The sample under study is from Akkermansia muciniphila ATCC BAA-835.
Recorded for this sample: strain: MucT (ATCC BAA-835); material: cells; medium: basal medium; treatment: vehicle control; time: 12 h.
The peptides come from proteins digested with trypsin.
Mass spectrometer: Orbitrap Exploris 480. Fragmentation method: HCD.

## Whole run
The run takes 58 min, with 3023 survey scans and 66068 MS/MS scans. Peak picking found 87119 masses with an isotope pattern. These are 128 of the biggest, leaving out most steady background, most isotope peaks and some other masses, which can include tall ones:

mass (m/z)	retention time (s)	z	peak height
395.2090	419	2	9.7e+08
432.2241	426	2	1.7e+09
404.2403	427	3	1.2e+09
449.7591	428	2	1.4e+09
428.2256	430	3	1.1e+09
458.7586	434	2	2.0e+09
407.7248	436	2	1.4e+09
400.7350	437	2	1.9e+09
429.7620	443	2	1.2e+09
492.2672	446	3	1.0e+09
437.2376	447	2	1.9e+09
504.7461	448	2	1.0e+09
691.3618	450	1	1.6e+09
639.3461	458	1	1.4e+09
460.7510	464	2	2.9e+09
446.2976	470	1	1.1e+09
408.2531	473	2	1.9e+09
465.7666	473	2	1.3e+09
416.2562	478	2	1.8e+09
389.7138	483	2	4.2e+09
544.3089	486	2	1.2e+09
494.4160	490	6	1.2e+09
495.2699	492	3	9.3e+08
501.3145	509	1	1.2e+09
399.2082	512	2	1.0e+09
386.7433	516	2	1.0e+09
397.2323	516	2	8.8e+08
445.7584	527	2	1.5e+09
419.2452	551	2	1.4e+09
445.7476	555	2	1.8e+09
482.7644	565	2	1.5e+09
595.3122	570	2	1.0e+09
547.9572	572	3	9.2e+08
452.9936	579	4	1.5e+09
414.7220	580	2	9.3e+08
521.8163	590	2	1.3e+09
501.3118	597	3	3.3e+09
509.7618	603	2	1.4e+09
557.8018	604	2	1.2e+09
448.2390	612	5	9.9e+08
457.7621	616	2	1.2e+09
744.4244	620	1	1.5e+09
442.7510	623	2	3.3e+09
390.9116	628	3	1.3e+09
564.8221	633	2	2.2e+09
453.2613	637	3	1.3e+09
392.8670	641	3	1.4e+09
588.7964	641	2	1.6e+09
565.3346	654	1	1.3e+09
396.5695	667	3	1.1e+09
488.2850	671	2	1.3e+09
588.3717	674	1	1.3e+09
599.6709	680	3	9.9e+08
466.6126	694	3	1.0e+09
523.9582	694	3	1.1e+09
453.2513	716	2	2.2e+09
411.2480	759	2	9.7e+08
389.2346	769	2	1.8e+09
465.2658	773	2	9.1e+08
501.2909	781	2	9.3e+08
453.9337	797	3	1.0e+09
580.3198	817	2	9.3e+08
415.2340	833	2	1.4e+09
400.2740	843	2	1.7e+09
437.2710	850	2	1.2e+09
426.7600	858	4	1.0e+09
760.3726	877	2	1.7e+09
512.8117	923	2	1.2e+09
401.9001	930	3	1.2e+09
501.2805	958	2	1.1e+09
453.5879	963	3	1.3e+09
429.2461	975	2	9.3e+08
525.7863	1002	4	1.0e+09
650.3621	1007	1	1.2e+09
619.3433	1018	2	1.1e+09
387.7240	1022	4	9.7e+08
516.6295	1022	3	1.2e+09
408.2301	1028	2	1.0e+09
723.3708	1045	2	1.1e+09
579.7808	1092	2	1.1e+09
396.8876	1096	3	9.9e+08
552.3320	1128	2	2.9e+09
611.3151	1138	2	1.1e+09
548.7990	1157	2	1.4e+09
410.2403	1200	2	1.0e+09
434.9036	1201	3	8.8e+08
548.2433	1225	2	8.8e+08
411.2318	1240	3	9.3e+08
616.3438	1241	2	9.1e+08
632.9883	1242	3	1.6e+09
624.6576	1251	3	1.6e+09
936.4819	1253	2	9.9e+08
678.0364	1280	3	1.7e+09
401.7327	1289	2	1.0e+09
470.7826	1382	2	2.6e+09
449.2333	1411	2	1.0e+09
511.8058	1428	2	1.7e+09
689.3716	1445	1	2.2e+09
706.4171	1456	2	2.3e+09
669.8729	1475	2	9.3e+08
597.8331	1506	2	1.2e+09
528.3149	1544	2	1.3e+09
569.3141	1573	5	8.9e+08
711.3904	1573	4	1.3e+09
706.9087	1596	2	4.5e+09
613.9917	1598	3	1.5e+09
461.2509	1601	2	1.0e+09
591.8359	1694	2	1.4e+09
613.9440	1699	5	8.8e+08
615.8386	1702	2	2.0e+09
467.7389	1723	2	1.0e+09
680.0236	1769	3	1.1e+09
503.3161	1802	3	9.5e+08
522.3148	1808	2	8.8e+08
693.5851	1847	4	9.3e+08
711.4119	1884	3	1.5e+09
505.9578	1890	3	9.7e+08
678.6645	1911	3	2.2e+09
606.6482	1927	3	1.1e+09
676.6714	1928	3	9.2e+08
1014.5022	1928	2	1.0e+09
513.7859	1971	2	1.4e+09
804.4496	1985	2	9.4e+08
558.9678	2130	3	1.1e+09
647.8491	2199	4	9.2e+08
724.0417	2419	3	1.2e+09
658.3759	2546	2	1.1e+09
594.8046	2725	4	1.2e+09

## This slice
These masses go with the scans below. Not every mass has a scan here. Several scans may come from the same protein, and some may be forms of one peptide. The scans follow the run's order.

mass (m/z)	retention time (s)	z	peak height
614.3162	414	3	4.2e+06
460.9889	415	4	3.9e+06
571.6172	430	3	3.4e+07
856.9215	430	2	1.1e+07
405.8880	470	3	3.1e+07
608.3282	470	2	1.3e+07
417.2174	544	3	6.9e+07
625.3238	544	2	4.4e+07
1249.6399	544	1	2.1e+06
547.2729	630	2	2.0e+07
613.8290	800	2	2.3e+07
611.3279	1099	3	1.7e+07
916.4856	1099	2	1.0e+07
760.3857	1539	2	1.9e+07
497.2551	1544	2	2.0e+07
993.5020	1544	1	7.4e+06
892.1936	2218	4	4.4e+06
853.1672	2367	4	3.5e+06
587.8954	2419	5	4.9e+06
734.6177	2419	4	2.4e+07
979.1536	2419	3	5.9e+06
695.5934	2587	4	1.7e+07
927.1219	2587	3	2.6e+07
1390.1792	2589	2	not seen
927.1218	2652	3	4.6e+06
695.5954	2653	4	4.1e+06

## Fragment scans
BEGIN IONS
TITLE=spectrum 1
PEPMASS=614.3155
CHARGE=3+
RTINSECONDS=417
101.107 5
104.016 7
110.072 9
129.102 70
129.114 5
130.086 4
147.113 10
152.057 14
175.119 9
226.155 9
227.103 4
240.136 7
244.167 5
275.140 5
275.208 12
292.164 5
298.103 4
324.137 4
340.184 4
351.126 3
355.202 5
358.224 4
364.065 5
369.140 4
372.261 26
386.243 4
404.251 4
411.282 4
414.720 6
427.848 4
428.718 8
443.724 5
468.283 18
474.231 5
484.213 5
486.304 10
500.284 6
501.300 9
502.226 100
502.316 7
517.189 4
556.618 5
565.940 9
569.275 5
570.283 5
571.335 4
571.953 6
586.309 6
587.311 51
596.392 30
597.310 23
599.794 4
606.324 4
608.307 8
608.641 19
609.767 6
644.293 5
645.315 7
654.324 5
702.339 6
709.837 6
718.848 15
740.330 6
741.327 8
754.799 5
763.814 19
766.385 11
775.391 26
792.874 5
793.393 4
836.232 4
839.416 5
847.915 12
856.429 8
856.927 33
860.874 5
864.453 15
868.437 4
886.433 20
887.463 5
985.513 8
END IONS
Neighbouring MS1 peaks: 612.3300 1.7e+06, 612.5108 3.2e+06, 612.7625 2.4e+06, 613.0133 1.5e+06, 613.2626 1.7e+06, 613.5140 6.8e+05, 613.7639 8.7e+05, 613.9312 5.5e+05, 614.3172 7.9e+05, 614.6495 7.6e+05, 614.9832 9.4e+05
Fragment matches: y1 +K = 147.113 | y6 = 644.293 | y9 +GGK = 886.433 | y9++ = 443.724 | y10 +V = 985.513 | y13++ +QGH = 654.324 | y14++ +E = 718.848 | y15++ +I = 775.391 | y16++ +Y = 856.927 | b2 +KY = 292.164 | b7 = 856.429 | b7++ = 428.718 | b16++ = 847.915 | y1-H2O = 129.102 | y1-NH3 = 130.086 | y5-H2O = 569.275 | y9-H2O = 868.437 | y14-H2O++ = 709.837 | y15-H2O++ = 766.385 | b2-NH3 = 275.140 | b5-NH3 = 645.315 | b6-NH3 = 702.339 | b7-NH3 = 839.416 | a1 = 101.107 | prec-H2O+++ = 608.307 | prec-NH3+++ = 608.641 | immonium H = 110.072
Best match: KYIEQGHVGGKGSESHK [very high, 99%]

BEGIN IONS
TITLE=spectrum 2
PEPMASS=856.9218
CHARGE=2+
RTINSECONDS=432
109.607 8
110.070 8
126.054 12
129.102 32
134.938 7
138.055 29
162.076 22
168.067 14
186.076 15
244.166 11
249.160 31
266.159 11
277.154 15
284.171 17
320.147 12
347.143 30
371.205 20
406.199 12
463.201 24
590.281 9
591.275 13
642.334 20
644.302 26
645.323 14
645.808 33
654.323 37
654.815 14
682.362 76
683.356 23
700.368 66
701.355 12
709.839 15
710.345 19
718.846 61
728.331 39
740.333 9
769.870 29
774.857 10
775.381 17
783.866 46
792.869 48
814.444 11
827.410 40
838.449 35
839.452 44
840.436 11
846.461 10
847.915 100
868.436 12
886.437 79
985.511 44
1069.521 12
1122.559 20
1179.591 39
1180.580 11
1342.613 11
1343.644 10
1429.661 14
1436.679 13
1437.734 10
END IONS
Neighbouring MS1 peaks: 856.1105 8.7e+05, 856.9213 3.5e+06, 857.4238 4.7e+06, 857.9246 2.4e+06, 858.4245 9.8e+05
Against scan 1, this peptide measures about 128.10 Da lighter. Recurring here: that scan's y6, y9, y10, y13++, y14++ and y15++. Shifted by that mass, divided by the ion's charge: scan 1's b7 to 728.331 (b6 here), b16++ to 783.866 (b15++ here).
Fragment matches: y2 +HK = 284.171 | y3 +S = 371.205 | y6 +GSE = 644.302 | y9 +GGK = 886.437 | y10 +V = 985.511 | y11 +H = 1122.559 | y12 +G = 1179.591 | y13++ +Q = 654.323 | y14 +E = 1436.679 | y14++ = 718.846 | y15++ +I = 775.381 | b2 +YI = 277.154 | b3 +E = 406.199 | b5 +QG = 591.275 | b6 +H = 728.331 | b7 +V = 827.410 | b10 +GGK = 1069.521 | b13 +GSE = 1342.613 | b14 +S = 1429.661 | b15++ +H = 783.866 | y1-H2O = 129.102 | y2-H2O = 266.159 | y9-H2O = 868.436 | y13-H2O++ = 645.323 | y13-NH3++ = 645.808 | y14-H2O++ = 709.839 | y14-NH3++ = 710.345 | b15-H2O++ = 774.857 | a2 = 249.160 | prec-H2O++ = 847.915 | immonium H = 110.070
Best match: YIEQGHVGGKGSESHK [very high, 99%]

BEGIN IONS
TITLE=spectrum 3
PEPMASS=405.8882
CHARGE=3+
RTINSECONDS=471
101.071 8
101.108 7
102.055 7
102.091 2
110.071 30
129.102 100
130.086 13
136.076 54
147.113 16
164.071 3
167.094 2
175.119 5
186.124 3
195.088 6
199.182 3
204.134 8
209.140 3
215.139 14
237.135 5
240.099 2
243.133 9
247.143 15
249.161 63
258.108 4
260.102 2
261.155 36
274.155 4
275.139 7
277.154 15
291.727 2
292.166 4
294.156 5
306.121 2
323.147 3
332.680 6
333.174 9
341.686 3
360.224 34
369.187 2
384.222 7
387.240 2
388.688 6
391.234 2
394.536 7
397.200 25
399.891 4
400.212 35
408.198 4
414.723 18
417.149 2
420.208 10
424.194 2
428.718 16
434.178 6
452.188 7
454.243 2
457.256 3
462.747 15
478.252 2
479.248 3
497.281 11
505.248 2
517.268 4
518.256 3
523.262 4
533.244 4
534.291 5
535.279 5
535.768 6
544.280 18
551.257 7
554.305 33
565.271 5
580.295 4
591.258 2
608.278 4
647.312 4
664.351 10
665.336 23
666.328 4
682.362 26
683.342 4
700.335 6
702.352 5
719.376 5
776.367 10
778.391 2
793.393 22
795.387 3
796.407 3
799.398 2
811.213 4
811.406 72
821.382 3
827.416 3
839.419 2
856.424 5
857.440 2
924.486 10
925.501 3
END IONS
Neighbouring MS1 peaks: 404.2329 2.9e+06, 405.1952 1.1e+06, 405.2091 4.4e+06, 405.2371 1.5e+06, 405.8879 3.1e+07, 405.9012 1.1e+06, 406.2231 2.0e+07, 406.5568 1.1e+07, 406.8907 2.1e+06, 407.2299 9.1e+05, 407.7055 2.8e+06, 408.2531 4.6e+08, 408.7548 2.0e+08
Relative to scan 1, this peptide measures about 625.28 Da lighter. The peaks in common include scan 1's b2, b7, b7++ and y1. Moved by the same mass, divided by the ion's charge: scan 1's b16++ to 535.279 (b10++ here), y9 to 261.155 (y3 here), y10 to 360.224 (y4 here), y13++ to 341.686 (y7++ here), y15++ to 462.747 (y9++ here).
Fragment matches: y1 +K = 147.113 | y2 +G = 204.134 | y3 +G = 261.155 | y4 +V = 360.224 | y5 +H = 497.281 | y6 +G = 554.305 | y7 +Q = 682.362 | y7++ = 341.686 | y8 +E = 811.406 | y9 +I = 924.486 | y9++ = 462.747 | y10++ +Y = 544.280 | b2 +KY = 292.166 | b4 +IE = 534.291 | b6 +QG = 719.376 | b7 +H = 856.424 | b7++ = 428.718 | b8++ +V = 478.252 | b10++ +GG = 535.279 | y1-H2O = 129.102 | y1-NH3 = 130.086 | y2-H2O = 186.124 | y7-NH3 = 665.336 | y7-NH3++ = 333.174 | y8-H2O = 793.393 | y8-H2O++ = 397.200 | y10-NH3++ = 535.768 | b2-H2O = 274.155 | b2-NH3 = 275.139 | b3-H2O = 387.240 | b4-NH3 = 517.268 | b6-NH3 = 702.352 | b7-NH3++ = 420.208 | a1 = 101.108 | prec-NH3+++ = 400.212 | int(GH-CO) = 167.094 | int(GH) = 195.088 | int(HV-CO) = 209.140 | int(IE-CO) = 215.139 | int(HV) = 237.135 | int(EQ-H2O) = 240.099 | int(IE) = 243.133 | int(YI-CO) = 249.161 | int(EQ) = 258.108 | int(YI) = 277.154 | int(GHV) = 294.156 | int(QGH) = 323.147 | int(EQGH) = 452.188 | immonium Q = 101.071 | immonium E = 102.055 | immonium H = 110.071 | immonium Y = 136.076
Best match: KYIEQGHVGGK [very high, 99%]

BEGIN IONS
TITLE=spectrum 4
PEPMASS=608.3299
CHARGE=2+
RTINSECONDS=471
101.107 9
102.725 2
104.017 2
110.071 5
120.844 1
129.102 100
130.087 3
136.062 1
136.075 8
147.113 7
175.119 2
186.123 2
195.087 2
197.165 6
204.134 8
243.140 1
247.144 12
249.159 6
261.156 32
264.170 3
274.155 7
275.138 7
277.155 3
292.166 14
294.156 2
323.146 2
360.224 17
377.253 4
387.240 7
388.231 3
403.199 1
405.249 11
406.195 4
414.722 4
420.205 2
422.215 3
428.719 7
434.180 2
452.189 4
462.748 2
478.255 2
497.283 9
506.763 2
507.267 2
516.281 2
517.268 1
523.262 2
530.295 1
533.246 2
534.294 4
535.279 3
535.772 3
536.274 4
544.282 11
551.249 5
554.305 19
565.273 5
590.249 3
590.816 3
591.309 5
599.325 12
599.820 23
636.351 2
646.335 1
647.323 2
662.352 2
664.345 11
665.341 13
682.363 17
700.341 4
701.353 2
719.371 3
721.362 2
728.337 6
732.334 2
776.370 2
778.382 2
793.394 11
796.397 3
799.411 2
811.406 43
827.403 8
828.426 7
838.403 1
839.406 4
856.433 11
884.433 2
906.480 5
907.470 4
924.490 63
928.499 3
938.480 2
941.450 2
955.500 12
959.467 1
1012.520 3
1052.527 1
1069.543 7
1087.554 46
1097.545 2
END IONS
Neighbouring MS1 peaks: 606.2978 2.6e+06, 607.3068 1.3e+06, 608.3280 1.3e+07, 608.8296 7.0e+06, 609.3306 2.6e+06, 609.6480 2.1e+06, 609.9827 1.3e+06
Same neutral mass as scan 3, at another charge and at about the same time. Recurring here: scan 3's y4, y5, y6, y7, y8, y9, y9++ and y10++.
Fragment matches: y1 +K = 147.113 | y2 +G = 204.134 | y3 +G = 261.156 | y4 +V = 360.224 | y5 +H = 497.283 | y6 +G = 554.305 | y7 +Q = 682.363 | y8 +E = 811.406 | y9 +I = 924.490 | y9++ = 462.748 | y10 +Y = 1087.554 | y10++ = 544.282 | b2 +KY = 292.166 | b3 +I = 405.249 | b4 +E = 534.294 | b5 +Q = 662.352 | b6 +G = 719.371 | b7 +H = 856.433 | b7++ = 428.719 | b8 +V = 955.500 | b8++ = 478.255 | b9 +G = 1012.520 | b9++ = 506.763 | b10 +G = 1069.543 | b10++ = 535.279 | y1-H2O = 129.102 | y1-NH3 = 130.087 | y2-H2O = 186.123 | y7-NH3 = 665.341 | y8-H2O = 793.394 | y9-H2O = 906.480 | y9-NH3 = 907.470 | y10-NH3++ = 535.772 | b2-H2O = 274.155 | b2-NH3 = 275.138 | b3-H2O = 387.240 | b4-H2O = 516.281 | b4-NH3 = 517.268 | b7-NH3 = 839.406 | b7-NH3++ = 420.205 | b8-NH3 = 938.480 | a1 = 101.107 | a2 = 264.170 | a3 = 377.253 | prec-H2O++ = 599.325 | prec-NH3++ = 599.820 | int(GH) = 195.087 | int(YI-CO) = 249.159 | int(YI) = 277.155 | int(GHV) = 294.156 | int(QGH) = 323.146 | int(YIE) = 406.195 | int(QGHV) = 422.215 | int(EQGH) = 452.189 | immonium H = 110.071 | immonium Y = 136.075 | b9++ iso1 = 507.267
Best match: KYIEQGHVGGK [very high, 99%]

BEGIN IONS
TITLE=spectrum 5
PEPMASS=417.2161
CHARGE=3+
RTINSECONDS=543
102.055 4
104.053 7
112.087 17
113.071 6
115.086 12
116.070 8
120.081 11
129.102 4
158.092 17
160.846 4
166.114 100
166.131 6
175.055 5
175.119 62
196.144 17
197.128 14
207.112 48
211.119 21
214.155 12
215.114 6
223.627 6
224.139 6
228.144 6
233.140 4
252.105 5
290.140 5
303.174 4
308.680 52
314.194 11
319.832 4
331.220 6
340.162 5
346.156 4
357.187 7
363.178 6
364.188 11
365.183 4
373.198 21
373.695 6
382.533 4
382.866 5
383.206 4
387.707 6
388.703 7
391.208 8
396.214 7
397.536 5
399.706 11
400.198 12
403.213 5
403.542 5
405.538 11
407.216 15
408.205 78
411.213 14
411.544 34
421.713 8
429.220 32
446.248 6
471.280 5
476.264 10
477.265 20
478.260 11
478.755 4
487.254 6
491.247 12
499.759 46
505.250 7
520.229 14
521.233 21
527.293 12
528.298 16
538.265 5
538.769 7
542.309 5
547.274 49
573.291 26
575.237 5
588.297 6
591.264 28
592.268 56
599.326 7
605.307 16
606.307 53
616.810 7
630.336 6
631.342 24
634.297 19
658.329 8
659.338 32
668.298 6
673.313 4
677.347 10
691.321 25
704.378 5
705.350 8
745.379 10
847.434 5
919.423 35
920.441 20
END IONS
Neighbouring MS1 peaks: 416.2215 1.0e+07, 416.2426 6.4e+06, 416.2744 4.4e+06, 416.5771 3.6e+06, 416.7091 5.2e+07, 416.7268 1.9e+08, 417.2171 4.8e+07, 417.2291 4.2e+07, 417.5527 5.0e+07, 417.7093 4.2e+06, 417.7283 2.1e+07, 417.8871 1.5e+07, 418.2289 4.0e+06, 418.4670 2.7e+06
Fragment matches: y1 +R = 175.119 | y2 +R = 331.220 | y2++ = 166.114 | y3 +D = 446.248 | y3++ = 223.627 | y5++ +GI = 308.680 | y6++ +E = 373.198 | b3 +SFR = 391.208 | b4 +N = 505.250 | b5 +E = 634.297 | b6 +G = 691.321 | b6++ = 346.156 | b8 +ID = 919.423 | b9++ +R = 538.265 | y1-NH3 = 158.092 | y2-NH3 = 314.194 | y3-NH3 = 429.220 | y3-NH3++ = 215.114 | y4-NH3 = 542.309 | y5-NH3 = 599.326 | y7-NH3++ = 421.713 | y8-NH3++ = 499.759 | y9-NH3++ = 573.291 | b6-H2O = 673.313 | a2 = 207.112 | prec-H2O+++ = 411.213 | prec-NH3+++ = 411.544 | immonium E = 102.055 | immonium R-NH3 = 112.087 | immonium F = 120.081
Best match: SFRNEGIDRR [high, 90%]
Likely co-fragmented peptide: ARELGMR, charge 2, m/z 416.73; its peaks: b2 = 228.144 | b3 = 357.187 | y3 = 363.178 | y4 = 476.264 | b5 = 527.293 | y5 = 605.307 | b6 = 658.329

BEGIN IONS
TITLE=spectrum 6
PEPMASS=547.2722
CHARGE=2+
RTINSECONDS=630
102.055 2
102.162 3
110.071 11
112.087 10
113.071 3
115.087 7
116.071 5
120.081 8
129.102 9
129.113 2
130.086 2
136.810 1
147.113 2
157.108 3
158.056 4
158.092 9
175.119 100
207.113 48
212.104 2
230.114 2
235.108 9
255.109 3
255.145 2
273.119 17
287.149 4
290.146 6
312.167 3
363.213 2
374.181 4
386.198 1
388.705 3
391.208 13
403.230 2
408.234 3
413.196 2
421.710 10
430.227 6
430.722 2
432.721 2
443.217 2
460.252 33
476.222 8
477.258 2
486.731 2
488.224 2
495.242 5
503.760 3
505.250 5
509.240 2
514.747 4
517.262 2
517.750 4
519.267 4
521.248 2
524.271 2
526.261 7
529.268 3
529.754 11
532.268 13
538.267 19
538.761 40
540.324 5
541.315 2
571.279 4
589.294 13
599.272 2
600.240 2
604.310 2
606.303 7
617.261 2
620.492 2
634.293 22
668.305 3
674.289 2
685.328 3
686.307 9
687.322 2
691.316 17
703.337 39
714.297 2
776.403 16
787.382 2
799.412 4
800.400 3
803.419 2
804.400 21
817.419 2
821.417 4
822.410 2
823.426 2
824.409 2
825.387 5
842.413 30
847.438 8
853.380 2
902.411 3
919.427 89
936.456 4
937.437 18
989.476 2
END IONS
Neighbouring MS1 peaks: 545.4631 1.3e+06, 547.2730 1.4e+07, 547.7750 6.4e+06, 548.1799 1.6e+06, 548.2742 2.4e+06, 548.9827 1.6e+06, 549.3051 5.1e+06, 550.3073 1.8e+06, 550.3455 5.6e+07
Against scan 5, this peptide measures about 156.10 Da lighter. Shared peaks include that scan's b3, b4, b5, b6, b8 and y1. Moved by the same mass: scan 5's y3 to 290.146 (y2 here).
Fragment matches: y1 +R = 175.119 | y2 +D = 290.146 | y3 +I = 403.230 | y4 +G = 460.252 | y5 +E = 589.294 | y6 +N = 703.337 | y7++ +R = 430.227 | y8++ +F = 503.760 | b2 +SF = 235.108 | b3 +R = 391.208 | b4 +N = 505.250 | b5 +E = 634.293 | b6 +G = 691.316 | b7 +I = 804.400 | b8 +D = 919.427 | y1-H2O = 157.108 | y1-NH3 = 158.092 | y2-NH3 = 273.119 | y5-H2O = 571.279 | y6-H2O = 685.328 | y6-NH3 = 686.307 | y7-NH3 = 842.413 | y7-NH3++ = 421.710 | y8-NH3 = 989.476 | y8-NH3++ = 495.242 | b3-NH3 = 374.181 | b4-NH3 = 488.224 | b5-NH3 = 617.261 | b6-NH3 = 674.289 | a2 = 207.113 | a3 = 363.213 | a4 = 477.258 | a5 = 606.303 | a7 = 776.403 | prec-H2O++ = 538.267 | prec-NH3++ = 538.761 | immonium E = 102.055 | immonium R-NH3 = 112.087 | immonium F = 120.081 | immonium R = 129.113
Best match: SFRNEGIDR [very high, 99%]

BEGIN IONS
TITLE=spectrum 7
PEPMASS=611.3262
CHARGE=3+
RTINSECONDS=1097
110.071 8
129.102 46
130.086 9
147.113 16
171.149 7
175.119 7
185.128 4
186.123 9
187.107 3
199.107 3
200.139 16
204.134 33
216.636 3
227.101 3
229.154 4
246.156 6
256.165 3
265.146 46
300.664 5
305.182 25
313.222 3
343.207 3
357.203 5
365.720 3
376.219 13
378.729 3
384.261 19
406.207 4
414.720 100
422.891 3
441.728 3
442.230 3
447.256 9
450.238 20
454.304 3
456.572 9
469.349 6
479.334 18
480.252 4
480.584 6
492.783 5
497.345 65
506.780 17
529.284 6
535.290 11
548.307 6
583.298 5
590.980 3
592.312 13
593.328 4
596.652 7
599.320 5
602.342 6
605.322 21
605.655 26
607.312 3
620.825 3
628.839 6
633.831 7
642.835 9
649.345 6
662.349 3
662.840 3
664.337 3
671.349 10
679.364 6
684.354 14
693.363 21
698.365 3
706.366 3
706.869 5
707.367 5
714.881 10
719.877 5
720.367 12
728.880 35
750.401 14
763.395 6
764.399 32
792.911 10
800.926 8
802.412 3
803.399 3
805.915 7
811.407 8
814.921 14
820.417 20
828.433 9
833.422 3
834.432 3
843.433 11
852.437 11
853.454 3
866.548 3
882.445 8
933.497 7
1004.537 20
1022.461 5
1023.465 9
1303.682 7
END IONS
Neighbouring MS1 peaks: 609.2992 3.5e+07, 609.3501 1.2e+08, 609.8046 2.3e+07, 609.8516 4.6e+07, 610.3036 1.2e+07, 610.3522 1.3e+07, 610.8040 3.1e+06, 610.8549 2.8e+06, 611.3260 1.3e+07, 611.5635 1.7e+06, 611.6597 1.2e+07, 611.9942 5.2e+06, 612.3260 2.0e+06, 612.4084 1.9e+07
Fragment matches: y1 +K = 147.113 | y2 +G = 204.134 | y3 +T = 305.182 | y4 +A = 376.219 | y5 +A = 447.256 | y6 +T = 548.307 | y7 +T = 649.345 | y8 +N = 763.395 | y9 +G = 820.417 | y10 +L = 933.497 | y11 +A = 1004.537 | y14 +ALD = 1303.682 | b4 = 529.284 | b4++ = 265.146 | b5++ +A = 300.664 | b6++ +L = 357.203 | b7 +D = 828.433 | b7++ = 414.720 | b8++ +A = 450.238 | b9++ +L = 506.780 | b10++ +G = 535.290 | b11++ +N = 592.312 | b12++ +T = 642.835 | b13++ +T = 693.363 | b14++ +A = 728.880 | b15++ +A = 764.399 | b16++ +T = 814.921 | b17++ +G = 843.433 | y1-H2O = 129.102 | y1-NH3 = 130.086 | y2-H2O = 186.123 | y2-NH3 = 187.107 | y9-H2O = 802.412 | b5-NH3 = 583.298 | b7-NH3 = 811.407 | b7-NH3++ = 406.207 | b8-NH3 = 882.445 | b8-NH3++ = 441.728 | b12-H2O++ = 633.831 | b13-H2O++ = 684.354 | b14-H2O++ = 719.877 | b14-NH3++ = 720.367 | b16-H2O++ = 805.915 | b17-H2O++ = 834.432 | prec-H2O+++ = 605.322 | prec-NH3+++ = 605.655 | int(AL) = 185.128
Best match: RRTDALDALGNTTAATGK [very high, 99%]

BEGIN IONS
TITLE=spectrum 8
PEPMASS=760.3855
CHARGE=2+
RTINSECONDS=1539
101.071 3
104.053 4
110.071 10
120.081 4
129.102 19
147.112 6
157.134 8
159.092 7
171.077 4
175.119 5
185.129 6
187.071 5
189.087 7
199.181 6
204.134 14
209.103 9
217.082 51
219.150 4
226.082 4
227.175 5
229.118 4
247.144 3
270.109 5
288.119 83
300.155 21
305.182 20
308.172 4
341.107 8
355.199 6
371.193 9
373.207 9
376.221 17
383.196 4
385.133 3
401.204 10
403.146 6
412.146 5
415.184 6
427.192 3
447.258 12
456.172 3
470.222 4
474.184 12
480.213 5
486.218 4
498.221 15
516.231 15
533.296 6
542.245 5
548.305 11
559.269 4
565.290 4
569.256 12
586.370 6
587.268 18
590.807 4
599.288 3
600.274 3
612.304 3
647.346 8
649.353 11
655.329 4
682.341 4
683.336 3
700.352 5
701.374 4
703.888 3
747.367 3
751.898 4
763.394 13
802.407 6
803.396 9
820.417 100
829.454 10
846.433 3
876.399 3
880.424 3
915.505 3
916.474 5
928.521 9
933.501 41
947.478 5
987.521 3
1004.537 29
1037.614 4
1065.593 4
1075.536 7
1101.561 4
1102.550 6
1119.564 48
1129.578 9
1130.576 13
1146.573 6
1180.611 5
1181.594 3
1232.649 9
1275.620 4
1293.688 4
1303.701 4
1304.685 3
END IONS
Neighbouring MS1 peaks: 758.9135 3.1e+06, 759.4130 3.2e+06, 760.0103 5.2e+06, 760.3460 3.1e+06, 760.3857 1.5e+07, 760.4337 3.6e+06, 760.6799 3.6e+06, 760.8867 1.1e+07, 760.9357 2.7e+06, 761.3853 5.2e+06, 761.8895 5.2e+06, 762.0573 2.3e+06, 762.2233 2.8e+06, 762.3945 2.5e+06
Relative to scan 7, this peptide measures about 312.20 Da lighter. Recurring here: scan 7's y4, y5, y6, y7, y8, y9, y10 and y11. Shifted by that mass: scan 7's b4 to 217.082 (b2 here), b7 to 516.231 (b5 here).
Fragment matches: y1 +K = 147.112 | y2 +G = 204.134 | y3 +T = 305.182 | y4 +A = 376.221 | y5 +A = 447.258 | y6 +T = 548.305 | y7 +T = 649.353 | y8 +N = 763.394 | y9 +G = 820.417 | y10 +L = 933.501 | y11 +A = 1004.537 | y12 +D = 1119.564 | y13 +L = 1232.649 | b2 +TD = 217.082 | b3 +A = 288.119 | b4 +L = 401.204 | b5 +D = 516.231 | b6 +A = 587.268 | b7 +L = 700.352 | y1-H2O = 129.102 | y9-H2O = 802.407 | y9-NH3 = 803.396 | y10-NH3 = 916.474 | y12-H2O = 1101.561 | b3-H2O = 270.109 | b4-H2O = 383.196 | b5-H2O = 498.221 | b6-H2O = 569.256 | b7-H2O = 682.341 | a2 = 189.087 | a4 = 373.207 | a6 = 559.269 | int(AL-CO) = 157.134 | int(AL) = 185.129 | int(DA) = 187.071 | int(LD) = 229.118 | int(DAL) = 300.155 | int(ALDA) = 371.193 | int(DALD) = 415.184
Best match: TDALDALGNTTAATGK [very high, 99%]
Likely co-fragmented peptide: IIIDHVQDGVALAR, charge 2, m/z 760.44; its peaks: y1 = 175.119 | b2 = 227.175 | y6 = 586.370 | y8 = 829.454 | y9 = 928.521 | y11 = 1180.611 | y12 = 1293.688

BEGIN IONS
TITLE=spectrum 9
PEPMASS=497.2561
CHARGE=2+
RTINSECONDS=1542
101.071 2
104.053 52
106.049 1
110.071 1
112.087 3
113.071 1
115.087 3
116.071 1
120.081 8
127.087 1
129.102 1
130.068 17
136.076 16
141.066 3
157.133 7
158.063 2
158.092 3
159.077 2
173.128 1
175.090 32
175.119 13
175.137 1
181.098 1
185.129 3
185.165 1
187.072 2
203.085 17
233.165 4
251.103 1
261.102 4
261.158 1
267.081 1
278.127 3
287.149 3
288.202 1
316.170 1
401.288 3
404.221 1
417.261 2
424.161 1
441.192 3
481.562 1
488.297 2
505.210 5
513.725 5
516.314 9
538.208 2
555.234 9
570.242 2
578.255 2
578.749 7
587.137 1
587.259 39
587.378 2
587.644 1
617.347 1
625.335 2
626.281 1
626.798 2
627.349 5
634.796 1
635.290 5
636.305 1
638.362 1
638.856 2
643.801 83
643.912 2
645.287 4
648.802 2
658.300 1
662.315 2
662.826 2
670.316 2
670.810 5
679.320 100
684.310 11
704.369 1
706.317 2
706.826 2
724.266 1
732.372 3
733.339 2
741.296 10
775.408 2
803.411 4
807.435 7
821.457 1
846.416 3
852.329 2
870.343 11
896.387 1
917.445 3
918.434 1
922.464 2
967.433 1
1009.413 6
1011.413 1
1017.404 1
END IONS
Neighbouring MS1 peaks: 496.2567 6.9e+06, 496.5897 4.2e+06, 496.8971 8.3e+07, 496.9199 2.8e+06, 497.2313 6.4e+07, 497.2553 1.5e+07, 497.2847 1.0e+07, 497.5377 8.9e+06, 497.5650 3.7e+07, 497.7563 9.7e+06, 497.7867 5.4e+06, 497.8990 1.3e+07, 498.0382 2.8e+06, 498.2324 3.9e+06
Fragment matches: y1 +R = 175.119 | y2 +I = 288.202 | y3 +L = 401.288 | y4 +D = 516.314 | y6 +YQ = 807.435 | y6++ = 404.221 | y7 +D = 922.464 | b2 +AD = 187.072 | y1-NH3 = 158.092 | y5-NH3 = 627.349 | a2 = 159.077 | immonium Q = 101.071 | immonium R-NH3 = 112.087 | immonium Y = 136.076
Best match: ADYQDLIR [high, 90%]
Likely co-fragmented peptide: MALFREGENYCR, charge 3, m/z 496.90; its peaks: b2 = 203.085 | y2 = 278.127 | b3 = 316.170 | y3 = 441.192 | y4 = 555.234 | y6 = 741.296 | y7 = 870.343

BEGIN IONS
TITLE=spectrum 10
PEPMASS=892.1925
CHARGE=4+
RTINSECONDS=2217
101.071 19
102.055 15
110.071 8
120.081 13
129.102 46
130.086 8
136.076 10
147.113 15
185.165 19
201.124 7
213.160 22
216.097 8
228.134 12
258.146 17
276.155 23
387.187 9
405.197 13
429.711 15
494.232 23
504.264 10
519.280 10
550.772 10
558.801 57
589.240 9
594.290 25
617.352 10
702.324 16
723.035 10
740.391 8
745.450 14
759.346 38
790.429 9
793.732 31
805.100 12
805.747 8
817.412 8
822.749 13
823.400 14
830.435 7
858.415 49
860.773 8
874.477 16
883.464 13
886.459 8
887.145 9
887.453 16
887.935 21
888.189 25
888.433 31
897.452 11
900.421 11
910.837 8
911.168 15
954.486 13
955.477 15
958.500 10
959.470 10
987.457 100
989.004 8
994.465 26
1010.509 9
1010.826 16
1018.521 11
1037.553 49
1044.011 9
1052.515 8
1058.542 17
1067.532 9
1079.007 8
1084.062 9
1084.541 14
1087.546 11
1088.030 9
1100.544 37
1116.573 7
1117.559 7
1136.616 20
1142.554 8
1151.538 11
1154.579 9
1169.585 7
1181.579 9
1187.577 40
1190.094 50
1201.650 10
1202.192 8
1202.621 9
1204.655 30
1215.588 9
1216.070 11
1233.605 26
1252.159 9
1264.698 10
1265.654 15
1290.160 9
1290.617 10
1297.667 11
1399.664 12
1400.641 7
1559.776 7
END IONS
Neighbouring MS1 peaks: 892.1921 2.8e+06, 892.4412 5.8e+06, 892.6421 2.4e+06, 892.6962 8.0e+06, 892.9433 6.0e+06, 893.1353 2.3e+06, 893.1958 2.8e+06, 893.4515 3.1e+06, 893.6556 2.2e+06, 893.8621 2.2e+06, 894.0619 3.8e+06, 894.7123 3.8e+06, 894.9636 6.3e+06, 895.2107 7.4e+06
Fragment matches: y1 +K = 147.113 | y2 +E = 276.155 | y3 +E = 405.197 | y4 +V = 504.264 | y5 +L = 617.352 | y6 +K = 745.450 | y7 +E = 874.477 | y8 +Y = 1037.553 | y8++ = 519.280 | y9 +V = 1136.616 | y10 +Q = 1264.698 | y12++ +SQ = 740.391 | y16++ = 954.486 | y17++ +K = 1018.521 | y18++ +M = 1084.062 | y18+++ = 723.035 | y20++ +PD = 1190.094 | y20+++ = 793.732 | y21++ +S = 1233.605 | y21+++ = 822.749 | y22++ +I = 1290.160 | y25+++ +GVE = 955.477 | b5 = 589.240 | b6 +L = 702.324 | b7 +G = 759.346 | b8 +V = 858.415 | b8++ = 429.711 | b9 +E = 987.457 | b9++ = 494.232 | b10 +I = 1100.544 | b10++ = 550.772 | b11 +S = 1187.577 | b11++ = 594.290 | b13 +PD = 1399.664 | b18++ = 994.465 | b19++ +V = 1044.011 | b21++ +SQ = 1151.538 | b22++ +Q = 1215.588 | y1-H2O = 129.102 | y1-NH3 = 130.086 | y2-H2O = 258.146 | y3-H2O = 387.187 | y20-NH3++ = 1181.579 | b20-NH3++ = 1079.007 | prec-NH3++++ = 887.935 | int(LV-CO) = 185.165 | int(IS) = 201.124 | int(LV) = 213.160 | int(SQ) = 216.097 | int(QV) = 228.134 | immonium Q = 101.071 | immonium E = 102.055 | immonium Y = 136.076 | prec-NH3++++ iso1 = 888.189 | prec-NH3++++ iso2 = 888.433
Best match: ARCEELGVEISPDMKDVDVSQQVYEKLVEEK [very high, 99%]

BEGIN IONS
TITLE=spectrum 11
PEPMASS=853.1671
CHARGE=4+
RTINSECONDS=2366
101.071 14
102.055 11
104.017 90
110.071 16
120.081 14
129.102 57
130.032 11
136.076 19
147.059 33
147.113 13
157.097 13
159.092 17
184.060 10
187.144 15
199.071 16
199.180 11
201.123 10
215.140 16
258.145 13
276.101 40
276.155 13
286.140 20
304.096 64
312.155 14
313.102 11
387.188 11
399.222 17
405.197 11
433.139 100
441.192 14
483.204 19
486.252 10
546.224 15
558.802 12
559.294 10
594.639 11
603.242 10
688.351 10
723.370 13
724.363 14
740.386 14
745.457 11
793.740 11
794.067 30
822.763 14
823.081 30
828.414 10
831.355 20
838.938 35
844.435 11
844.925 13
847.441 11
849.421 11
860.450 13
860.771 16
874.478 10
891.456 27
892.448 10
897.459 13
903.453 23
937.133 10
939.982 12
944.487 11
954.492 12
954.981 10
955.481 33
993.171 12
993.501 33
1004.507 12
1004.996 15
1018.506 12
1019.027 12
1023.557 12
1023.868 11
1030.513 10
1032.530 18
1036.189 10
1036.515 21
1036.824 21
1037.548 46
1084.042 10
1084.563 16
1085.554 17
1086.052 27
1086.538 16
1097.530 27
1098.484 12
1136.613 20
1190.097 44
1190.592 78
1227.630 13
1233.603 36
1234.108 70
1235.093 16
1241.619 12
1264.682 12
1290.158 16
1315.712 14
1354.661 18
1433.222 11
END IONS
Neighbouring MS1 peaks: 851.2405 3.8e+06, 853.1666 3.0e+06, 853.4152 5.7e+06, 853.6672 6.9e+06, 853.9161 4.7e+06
Relative to scan 10, this peptide measures about 156.10 Da lighter. Recurring here: that scan's y12++, y16++, y18++, y20++, y20+++, y21++, y22++ and y25+++. Moved by the same mass: that scan's b5 to 433.139 (b3 here), b6 to 546.224 (b4 here), b7 to 603.242 (b5 here), b9 to 831.355 (b7 here).
Fragment matches: y1 +K = 147.113 | y2 +E = 276.155 | y3 +E = 405.197 | y6 +KLV = 745.457 | y7 +E = 874.478 | y8 +Y = 1037.548 | y9 +V = 1136.613 | y10 +Q = 1264.682 | y12++ +SQ = 740.386 | y14++ +DV = 847.441 | y16++ +DV = 954.492 | y18++ +MK = 1084.042 | y20++ +PD = 1190.097 | y20+++ = 793.740 | y21++ +S = 1233.603 | y22++ +I = 1290.158 | y22+++ = 860.450 | y23++ +E = 1354.661 | y23+++ = 903.453 | y25+++ +GV = 955.481 | y26+++ +L = 993.171 | y27+++ +E = 1036.189 | b2 +C(pam)E = 304.096 | b3 +E = 433.139 | b4 +L = 546.224 | b5 +G = 603.242 | b7 +VE = 831.355 | y1-H2O = 129.102 | y2-H2O = 258.145 | y3-H2O = 387.188 | y4-H2O = 486.252 | y11-NH3++ = 688.351 | y14-NH3++ = 838.938 | a1 = 147.059 | a2 = 276.101 | int(GVE) = 286.140 | int(ELGV) = 399.222 | immonium Q = 101.071 | immonium E = 102.055 | immonium Y = 136.076 | y20+++ iso1 = 794.067 | y26+++ iso1 = 993.501 | y27+++ iso1 = 1036.515 | y20++ iso1 = 1190.592 | y21++ iso1 = 1234.108
Best match: C(pam)EELGVEISPDMKDVDVSQQVYEKLVEEK [moderate, 75%] / none of these [very low, 25%]

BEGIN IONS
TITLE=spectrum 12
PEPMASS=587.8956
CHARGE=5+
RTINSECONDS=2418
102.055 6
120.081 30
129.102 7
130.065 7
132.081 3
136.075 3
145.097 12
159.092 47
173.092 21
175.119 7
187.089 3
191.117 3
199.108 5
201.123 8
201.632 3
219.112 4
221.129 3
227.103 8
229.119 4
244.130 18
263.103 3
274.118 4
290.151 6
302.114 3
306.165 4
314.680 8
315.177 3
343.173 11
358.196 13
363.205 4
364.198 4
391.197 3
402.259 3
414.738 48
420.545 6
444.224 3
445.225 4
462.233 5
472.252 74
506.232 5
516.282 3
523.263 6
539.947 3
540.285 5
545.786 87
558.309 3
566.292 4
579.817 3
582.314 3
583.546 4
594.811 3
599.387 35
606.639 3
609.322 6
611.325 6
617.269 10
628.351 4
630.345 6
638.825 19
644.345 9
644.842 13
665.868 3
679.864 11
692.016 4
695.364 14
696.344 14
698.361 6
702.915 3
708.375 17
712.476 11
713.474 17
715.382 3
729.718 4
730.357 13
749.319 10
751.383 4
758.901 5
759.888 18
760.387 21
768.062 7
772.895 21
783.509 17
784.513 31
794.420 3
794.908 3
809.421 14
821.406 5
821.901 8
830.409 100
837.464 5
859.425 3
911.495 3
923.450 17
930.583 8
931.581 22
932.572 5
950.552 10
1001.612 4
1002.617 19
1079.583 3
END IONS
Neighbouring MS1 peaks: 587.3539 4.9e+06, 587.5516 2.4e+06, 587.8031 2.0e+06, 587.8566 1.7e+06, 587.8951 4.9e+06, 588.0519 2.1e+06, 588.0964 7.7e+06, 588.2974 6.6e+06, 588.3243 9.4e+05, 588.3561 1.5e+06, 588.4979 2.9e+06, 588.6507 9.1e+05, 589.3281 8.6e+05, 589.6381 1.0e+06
Fragment matches: y1 +R = 175.119 | y3 +AR = 402.259 | y3++ = 201.632 | y5 +PE = 628.351 | y5++ = 314.680 | y6 +S = 715.382 | y6++ = 358.196 | y7++ +I = 414.738 | y8++ +D = 472.252 | y9++ +F = 545.786 | y10++ +W = 638.825 | y11++ +D = 696.344 | y18+++ = 692.016 | y19+++ +L = 729.718 | y20+++ +D = 768.062 | b3 +RAD = 343.173 | b4 +Y = 506.232 | b6 +QD = 749.319 | b10++ = 594.811 | b11++ +V = 644.345 | b12++ +A = 679.864 | b13++ +G = 708.375 | b14++ +E = 772.895 | b15++ +D = 830.409 | b16++ +W = 923.450 | y5-NH3 = 611.325 | y5-NH3++ = 306.165 | y6-NH3 = 698.361 | b5-NH3 = 617.269 | b15-H2O++ = 821.406 | b15-NH3++ = 821.901 | a3 = 315.177 | int(PE-CO) = 199.108 | int(IS) = 201.123 | int(PE) = 227.103 | int(DL) = 229.119 | int(FD) = 263.103 | int(DW-CO) = 274.118 | int(DW) = 302.114 | immonium E = 102.055 | immonium F = 120.081 | immonium Y = 136.075 | immonium W = 159.092 | b11++ iso1 = 644.842
Best match: RADYQDLIRGVAGEDWFDISPEARR [very high, 99%]
Likely co-fragmented peptide: TAAFALPLLTR, charge 2, m/z 587.35; its peaks: b2 = 173.092 | b3 = 244.130 | b4 = 391.197 | b5 = 462.233 | y5 = 599.387 | y6 = 712.476 | y7 = 783.509 | y8 = 930.583 | y9 = 1001.612

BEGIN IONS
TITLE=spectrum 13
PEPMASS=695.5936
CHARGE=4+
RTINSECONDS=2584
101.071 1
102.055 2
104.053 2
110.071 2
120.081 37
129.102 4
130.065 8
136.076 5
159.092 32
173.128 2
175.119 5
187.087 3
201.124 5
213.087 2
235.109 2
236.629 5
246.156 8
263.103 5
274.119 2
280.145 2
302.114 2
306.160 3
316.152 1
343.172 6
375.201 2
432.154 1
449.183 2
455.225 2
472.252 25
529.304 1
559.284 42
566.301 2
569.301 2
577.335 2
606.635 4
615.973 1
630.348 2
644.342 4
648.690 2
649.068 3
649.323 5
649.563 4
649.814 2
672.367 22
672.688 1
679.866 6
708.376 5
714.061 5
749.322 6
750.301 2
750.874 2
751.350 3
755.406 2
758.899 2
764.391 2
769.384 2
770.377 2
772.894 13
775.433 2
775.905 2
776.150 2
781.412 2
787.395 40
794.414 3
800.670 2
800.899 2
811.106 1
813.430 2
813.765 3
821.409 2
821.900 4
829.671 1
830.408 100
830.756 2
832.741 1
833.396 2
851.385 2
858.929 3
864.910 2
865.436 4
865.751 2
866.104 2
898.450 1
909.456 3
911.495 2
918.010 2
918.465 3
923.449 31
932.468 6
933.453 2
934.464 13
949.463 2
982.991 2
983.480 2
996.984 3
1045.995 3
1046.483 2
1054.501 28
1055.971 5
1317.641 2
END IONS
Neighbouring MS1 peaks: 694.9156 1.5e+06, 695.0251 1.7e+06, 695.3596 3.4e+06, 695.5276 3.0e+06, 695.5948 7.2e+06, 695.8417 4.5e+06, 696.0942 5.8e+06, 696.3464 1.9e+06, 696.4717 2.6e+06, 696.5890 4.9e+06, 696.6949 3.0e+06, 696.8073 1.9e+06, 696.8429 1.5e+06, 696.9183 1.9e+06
Relative to scan 12, the neutral mass is about 156.10 Da lighter. Recurring here: that scan's b6, b11++, b12++, b13++, b14++, b15++, b16++ and y1. Shifted by that mass, divided by the ion's charge: that scan's y3 to 246.156 (y2 here), y5 to 472.252 (y4 here), y5++ to 236.629 (y4++ here), y6 to 559.284 (y5 here), y6++ to 280.145 (y5++ here).
Fragment matches: y1 +R = 175.119 | y2 +A = 246.156 | y3 +E = 375.201 | y4 +P = 472.252 | y4++ = 236.629 | y5 +S = 559.284 | y5++ = 280.145 | y6 +I = 672.367 | y7 +D = 787.395 | y8 +F = 934.464 | b3 +RAD = 343.172 | b6 +YQD = 749.322 | b9++ +LIR = 566.301 | b11++ +GV = 644.342 | b12++ +A = 679.866 | b13++ +G = 708.376 | b14++ +E = 772.894 | b15++ +D = 830.408 | b16++ +W = 923.449 | b16+++ = 615.973 | b17++ +F = 996.984 | b18++ +D = 1054.501 | y4-NH3 = 455.225 | y7-H2O = 769.384 | y7-NH3 = 770.377 | b14-NH3++ = 764.391 | b15-H2O++ = 821.409 | b15-NH3++ = 821.900 | b18-NH3++ = 1045.995 | int(IS-CO) = 173.128 | int(IS) = 201.124 | int(FD-CO) = 235.109 | int(FD) = 263.103 | int(DW-CO) = 274.119 | int(DW) = 302.114 | int(DIS) = 316.152 | int(DWF) = 449.183 | immonium Q = 101.071 | immonium E = 102.055 | immonium F = 120.081 | immonium Y = 136.076 | immonium W = 159.092
Best match: RADYQDLIRGVAGEDWFDISPEAR [very high, 99%]

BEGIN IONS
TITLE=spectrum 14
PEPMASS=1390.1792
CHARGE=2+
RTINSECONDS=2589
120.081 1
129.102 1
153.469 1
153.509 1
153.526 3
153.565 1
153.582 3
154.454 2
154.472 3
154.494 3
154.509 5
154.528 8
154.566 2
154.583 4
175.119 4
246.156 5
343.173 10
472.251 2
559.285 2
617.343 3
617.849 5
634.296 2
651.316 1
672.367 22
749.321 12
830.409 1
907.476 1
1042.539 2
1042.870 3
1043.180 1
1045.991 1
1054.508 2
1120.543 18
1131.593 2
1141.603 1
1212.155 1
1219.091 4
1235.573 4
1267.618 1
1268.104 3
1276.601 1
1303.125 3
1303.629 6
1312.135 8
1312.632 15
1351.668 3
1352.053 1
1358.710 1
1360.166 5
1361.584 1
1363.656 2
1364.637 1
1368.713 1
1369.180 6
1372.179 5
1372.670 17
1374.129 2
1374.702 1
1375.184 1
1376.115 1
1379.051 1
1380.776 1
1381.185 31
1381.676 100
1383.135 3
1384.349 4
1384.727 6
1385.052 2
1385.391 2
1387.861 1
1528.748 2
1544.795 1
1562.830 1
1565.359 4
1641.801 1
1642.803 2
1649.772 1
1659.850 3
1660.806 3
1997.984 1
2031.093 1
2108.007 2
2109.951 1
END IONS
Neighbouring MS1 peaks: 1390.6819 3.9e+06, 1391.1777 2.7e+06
Same neutral mass as scan 13, in a different charge state and at about the same time. The peaks in common include scan 13's b6, b15++, b18++, y1, y2, y4, y5 and y6.
Fragment matches: y1 +R = 175.119 | y2 +A = 246.156 | y4 +PE = 472.251 | y5 +S = 559.285 | y6 +I = 672.367 | y9 +WFD = 1120.543 | y10 +D = 1235.573 | y21++ = 1219.091 | y22++ +D = 1276.601 | y23++ +A = 1312.135 | b3 +RAD = 343.173 | b5 +YQ = 634.296 | b6 +D = 749.321 | b9 +LIR = 1131.593 | b12 +GVA = 1358.710 | b14 +GE = 1544.795 | b15++ +D = 830.409 | b18 +WFD = 2108.007 | b18++ = 1054.508 | b22++ = 1267.618 | b23++ +A = 1303.125 | y22-NH3++ = 1268.104 | y23-NH3++ = 1303.629 | b15-H2O = 1641.801 | b15-NH3 = 1642.803 | b18-NH3++ = 1045.991 | prec-H2O++ = 1381.185 | prec-NH3++ = 1381.676 | immonium F = 120.081 | y23++ iso1 = 1312.632
Best match: RADYQDLIRGVAGEDWFDISPEAR [very high, 99%]

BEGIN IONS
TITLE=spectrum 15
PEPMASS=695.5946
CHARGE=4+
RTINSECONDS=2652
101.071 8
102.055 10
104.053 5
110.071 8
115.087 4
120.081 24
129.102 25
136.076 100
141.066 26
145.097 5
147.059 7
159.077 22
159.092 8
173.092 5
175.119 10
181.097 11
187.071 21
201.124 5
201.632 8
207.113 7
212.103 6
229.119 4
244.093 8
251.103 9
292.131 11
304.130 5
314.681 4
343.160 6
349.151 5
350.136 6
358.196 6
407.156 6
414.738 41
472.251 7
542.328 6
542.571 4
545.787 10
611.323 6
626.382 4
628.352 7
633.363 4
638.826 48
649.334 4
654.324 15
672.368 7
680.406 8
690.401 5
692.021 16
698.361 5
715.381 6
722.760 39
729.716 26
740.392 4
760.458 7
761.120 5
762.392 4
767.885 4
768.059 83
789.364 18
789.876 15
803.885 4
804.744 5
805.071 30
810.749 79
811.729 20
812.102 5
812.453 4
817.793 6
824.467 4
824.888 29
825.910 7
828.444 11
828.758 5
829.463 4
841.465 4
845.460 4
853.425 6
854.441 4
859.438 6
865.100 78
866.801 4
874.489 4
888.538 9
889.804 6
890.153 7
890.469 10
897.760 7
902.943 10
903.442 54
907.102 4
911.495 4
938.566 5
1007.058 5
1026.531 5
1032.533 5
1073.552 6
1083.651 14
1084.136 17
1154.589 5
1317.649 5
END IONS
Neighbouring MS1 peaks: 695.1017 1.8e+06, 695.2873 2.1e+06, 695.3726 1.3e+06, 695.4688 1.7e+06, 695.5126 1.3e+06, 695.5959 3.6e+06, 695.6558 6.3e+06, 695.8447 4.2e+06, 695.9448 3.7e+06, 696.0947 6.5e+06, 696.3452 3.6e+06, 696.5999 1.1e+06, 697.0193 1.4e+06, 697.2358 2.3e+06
Against scan 12, the neutral mass is about 156.09 Da lighter. Shared peaks include that scan's y6++, y7++, y8++, y9++, y10++, y18+++, y19+++ and y20+++. Shifted by that mass: scan 12's b4 to 350.136 (b3 here).
Fragment matches: y1 +R = 175.119 | y3++ +AR = 201.632 | y5 +PE = 628.352 | y5++ = 314.681 | y6 +S = 715.381 | y6++ = 358.196 | y7++ +I = 414.738 | y8++ +D = 472.251 | y9++ +F = 545.787 | y10++ +W = 638.826 | y13++ +GED = 789.364 | y14++ +A = 824.888 | y16++ +GV = 902.943 | y17+++ +R = 654.324 | y18+++ +I = 692.021 | y19+++ +L = 729.716 | y20+++ +D = 768.059 | y21+++ +Q = 810.749 | y22+++ +Y = 865.100 | y23+++ +D = 903.442 | b2 +AD = 187.071 | b3 +Y = 350.136 | y5-NH3 = 611.323 | y6-NH3 = 698.361 | a2 = 159.077 | int(IS) = 201.124 | int(DL) = 229.119 | int(QD) = 244.093 | int(YQ) = 292.131 | int(DYQ) = 407.156 | immonium Q = 101.071 | immonium E = 102.055 | immonium F = 120.081 | immonium Y = 136.076 | immonium W = 159.092
Best match: ADYQDLIRGVAGEDWFDISPEARR [very high, 99%]

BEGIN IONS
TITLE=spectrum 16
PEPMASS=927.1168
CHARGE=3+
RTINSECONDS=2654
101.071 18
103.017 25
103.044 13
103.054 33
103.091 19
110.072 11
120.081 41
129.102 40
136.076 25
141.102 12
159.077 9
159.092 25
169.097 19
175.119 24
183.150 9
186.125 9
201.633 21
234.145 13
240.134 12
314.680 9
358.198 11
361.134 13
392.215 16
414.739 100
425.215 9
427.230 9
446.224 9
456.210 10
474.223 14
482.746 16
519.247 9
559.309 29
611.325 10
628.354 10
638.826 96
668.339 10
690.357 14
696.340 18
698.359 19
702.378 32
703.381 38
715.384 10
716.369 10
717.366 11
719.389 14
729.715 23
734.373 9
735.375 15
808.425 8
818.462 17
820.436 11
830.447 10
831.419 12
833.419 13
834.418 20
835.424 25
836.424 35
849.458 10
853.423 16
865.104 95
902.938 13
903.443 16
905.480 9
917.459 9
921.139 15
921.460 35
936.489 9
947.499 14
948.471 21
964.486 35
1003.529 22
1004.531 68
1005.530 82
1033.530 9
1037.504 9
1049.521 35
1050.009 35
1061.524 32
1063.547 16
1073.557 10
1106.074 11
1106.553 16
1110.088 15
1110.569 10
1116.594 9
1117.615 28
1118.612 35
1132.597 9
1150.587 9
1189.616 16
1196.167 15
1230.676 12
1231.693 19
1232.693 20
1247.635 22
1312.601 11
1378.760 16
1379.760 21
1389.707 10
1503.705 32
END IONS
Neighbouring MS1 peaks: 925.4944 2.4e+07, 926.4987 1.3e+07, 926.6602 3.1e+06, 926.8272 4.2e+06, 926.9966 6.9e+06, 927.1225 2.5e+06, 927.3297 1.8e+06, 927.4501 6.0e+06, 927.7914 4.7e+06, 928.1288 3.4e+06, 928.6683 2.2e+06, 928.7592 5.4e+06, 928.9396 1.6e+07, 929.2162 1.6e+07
Same neutral mass as scan 15, at another charge and at about the same time. Recurring here: that scan's y5++, y6, y6++, y7++, y10++, y16++, y22+++ and y23+++.
Fragment matches: y1 +R = 175.119 | y3++ +AR = 201.633 | y5 +PE = 628.354 | y5++ = 314.680 | y6 +S = 715.384 | y6++ = 358.198 | y7++ +I = 414.739 | y10++ +WFD = 638.826 | y11++ +D = 696.340 | y16++ = 902.938 | y22+++ = 865.104 | y23+++ +D = 903.443 | b14 = 1503.705 | y5-NH3 = 611.325 | y6-NH3 = 698.359 | a2 = 159.077 | immonium Q = 101.071 | immonium F = 120.081 | immonium Y = 136.076 | immonium W = 159.092
Best match: ADYQDLIRGVAGEDWFDISPEARR [high, 90%]
Likely co-fragmented peptide: EFRVEASELPAEGAKDPGVDLFSAGQWVDVIGTSK, charge 4, m/z 926.97; its peaks: y2 = 234.145 | y4 = 392.215 | y7 = 719.389 | y8 = 818.462 | b9 = 1061.524 | y10 = 1132.597 | y11 = 1189.616

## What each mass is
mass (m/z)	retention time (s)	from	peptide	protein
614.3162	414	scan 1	KYIEQGHVGGKGSESHK	hppA
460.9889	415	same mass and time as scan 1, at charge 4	KYIEQGHVGGKGSESHK	hppA
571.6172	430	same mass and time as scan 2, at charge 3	YIEQGHVGGKGSESHK	hppA
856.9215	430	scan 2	YIEQGHVGGKGSESHK	hppA
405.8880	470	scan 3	KYIEQGHVGGK	hppA
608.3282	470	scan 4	KYIEQGHVGGK	hppA
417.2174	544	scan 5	SFRNEGIDRR	lysS
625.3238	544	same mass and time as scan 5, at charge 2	SFRNEGIDRR	lysS
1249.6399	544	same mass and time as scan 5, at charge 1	SFRNEGIDRR	lysS
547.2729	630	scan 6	SFRNEGIDR	lysS
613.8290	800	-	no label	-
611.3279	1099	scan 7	RRTDALDALGNTTAATGK	hppA
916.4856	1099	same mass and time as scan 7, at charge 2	RRTDALDALGNTTAATGK	hppA
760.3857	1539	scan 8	TDALDALGNTTAATGK	hppA
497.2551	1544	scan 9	ADYQDLIR	lysS
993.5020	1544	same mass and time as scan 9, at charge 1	ADYQDLIR	lysS
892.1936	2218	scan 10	ARCEELGVEISPDMKDVDVSQQVYEKLVEEK	lysS
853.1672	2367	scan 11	C(pam)EELGVEISPDMKDVDVSQQVYEKLVEEK (uncertain)	lysS, if the peptide is right
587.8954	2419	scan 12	RADYQDLIRGVAGEDWFDISPEARR	lysS
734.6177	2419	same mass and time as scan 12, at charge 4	RADYQDLIRGVAGEDWFDISPEARR	lysS
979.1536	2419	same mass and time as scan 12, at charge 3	RADYQDLIRGVAGEDWFDISPEARR	lysS
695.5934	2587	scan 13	RADYQDLIRGVAGEDWFDISPEAR	lysS
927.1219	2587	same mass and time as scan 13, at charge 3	RADYQDLIRGVAGEDWFDISPEAR	lysS
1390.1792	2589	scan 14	RADYQDLIRGVAGEDWFDISPEAR	lysS
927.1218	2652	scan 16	ADYQDLIRGVAGEDWFDISPEARR	lysS
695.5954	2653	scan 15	ADYQDLIRGVAGEDWFDISPEARR	lysS

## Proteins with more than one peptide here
- Scans 1, 2, 3, 4, 7 and 8: 5 peptides of Putative K(+)-stimulated pyrophosphate-energized sodium pump (hppA, B2ULG2). These scans cover residues 473-490 and 682-698 of its 742 residues.
- Scans 5, 6, 9, 10, 12, 13, 14, 15 and 16: 7 peptides of Lysine--tRNA ligase (lysS, B2UQ97). These scans cover residues 250-259 and 321-376 of its 493 residues. Scan 11 may belong here too.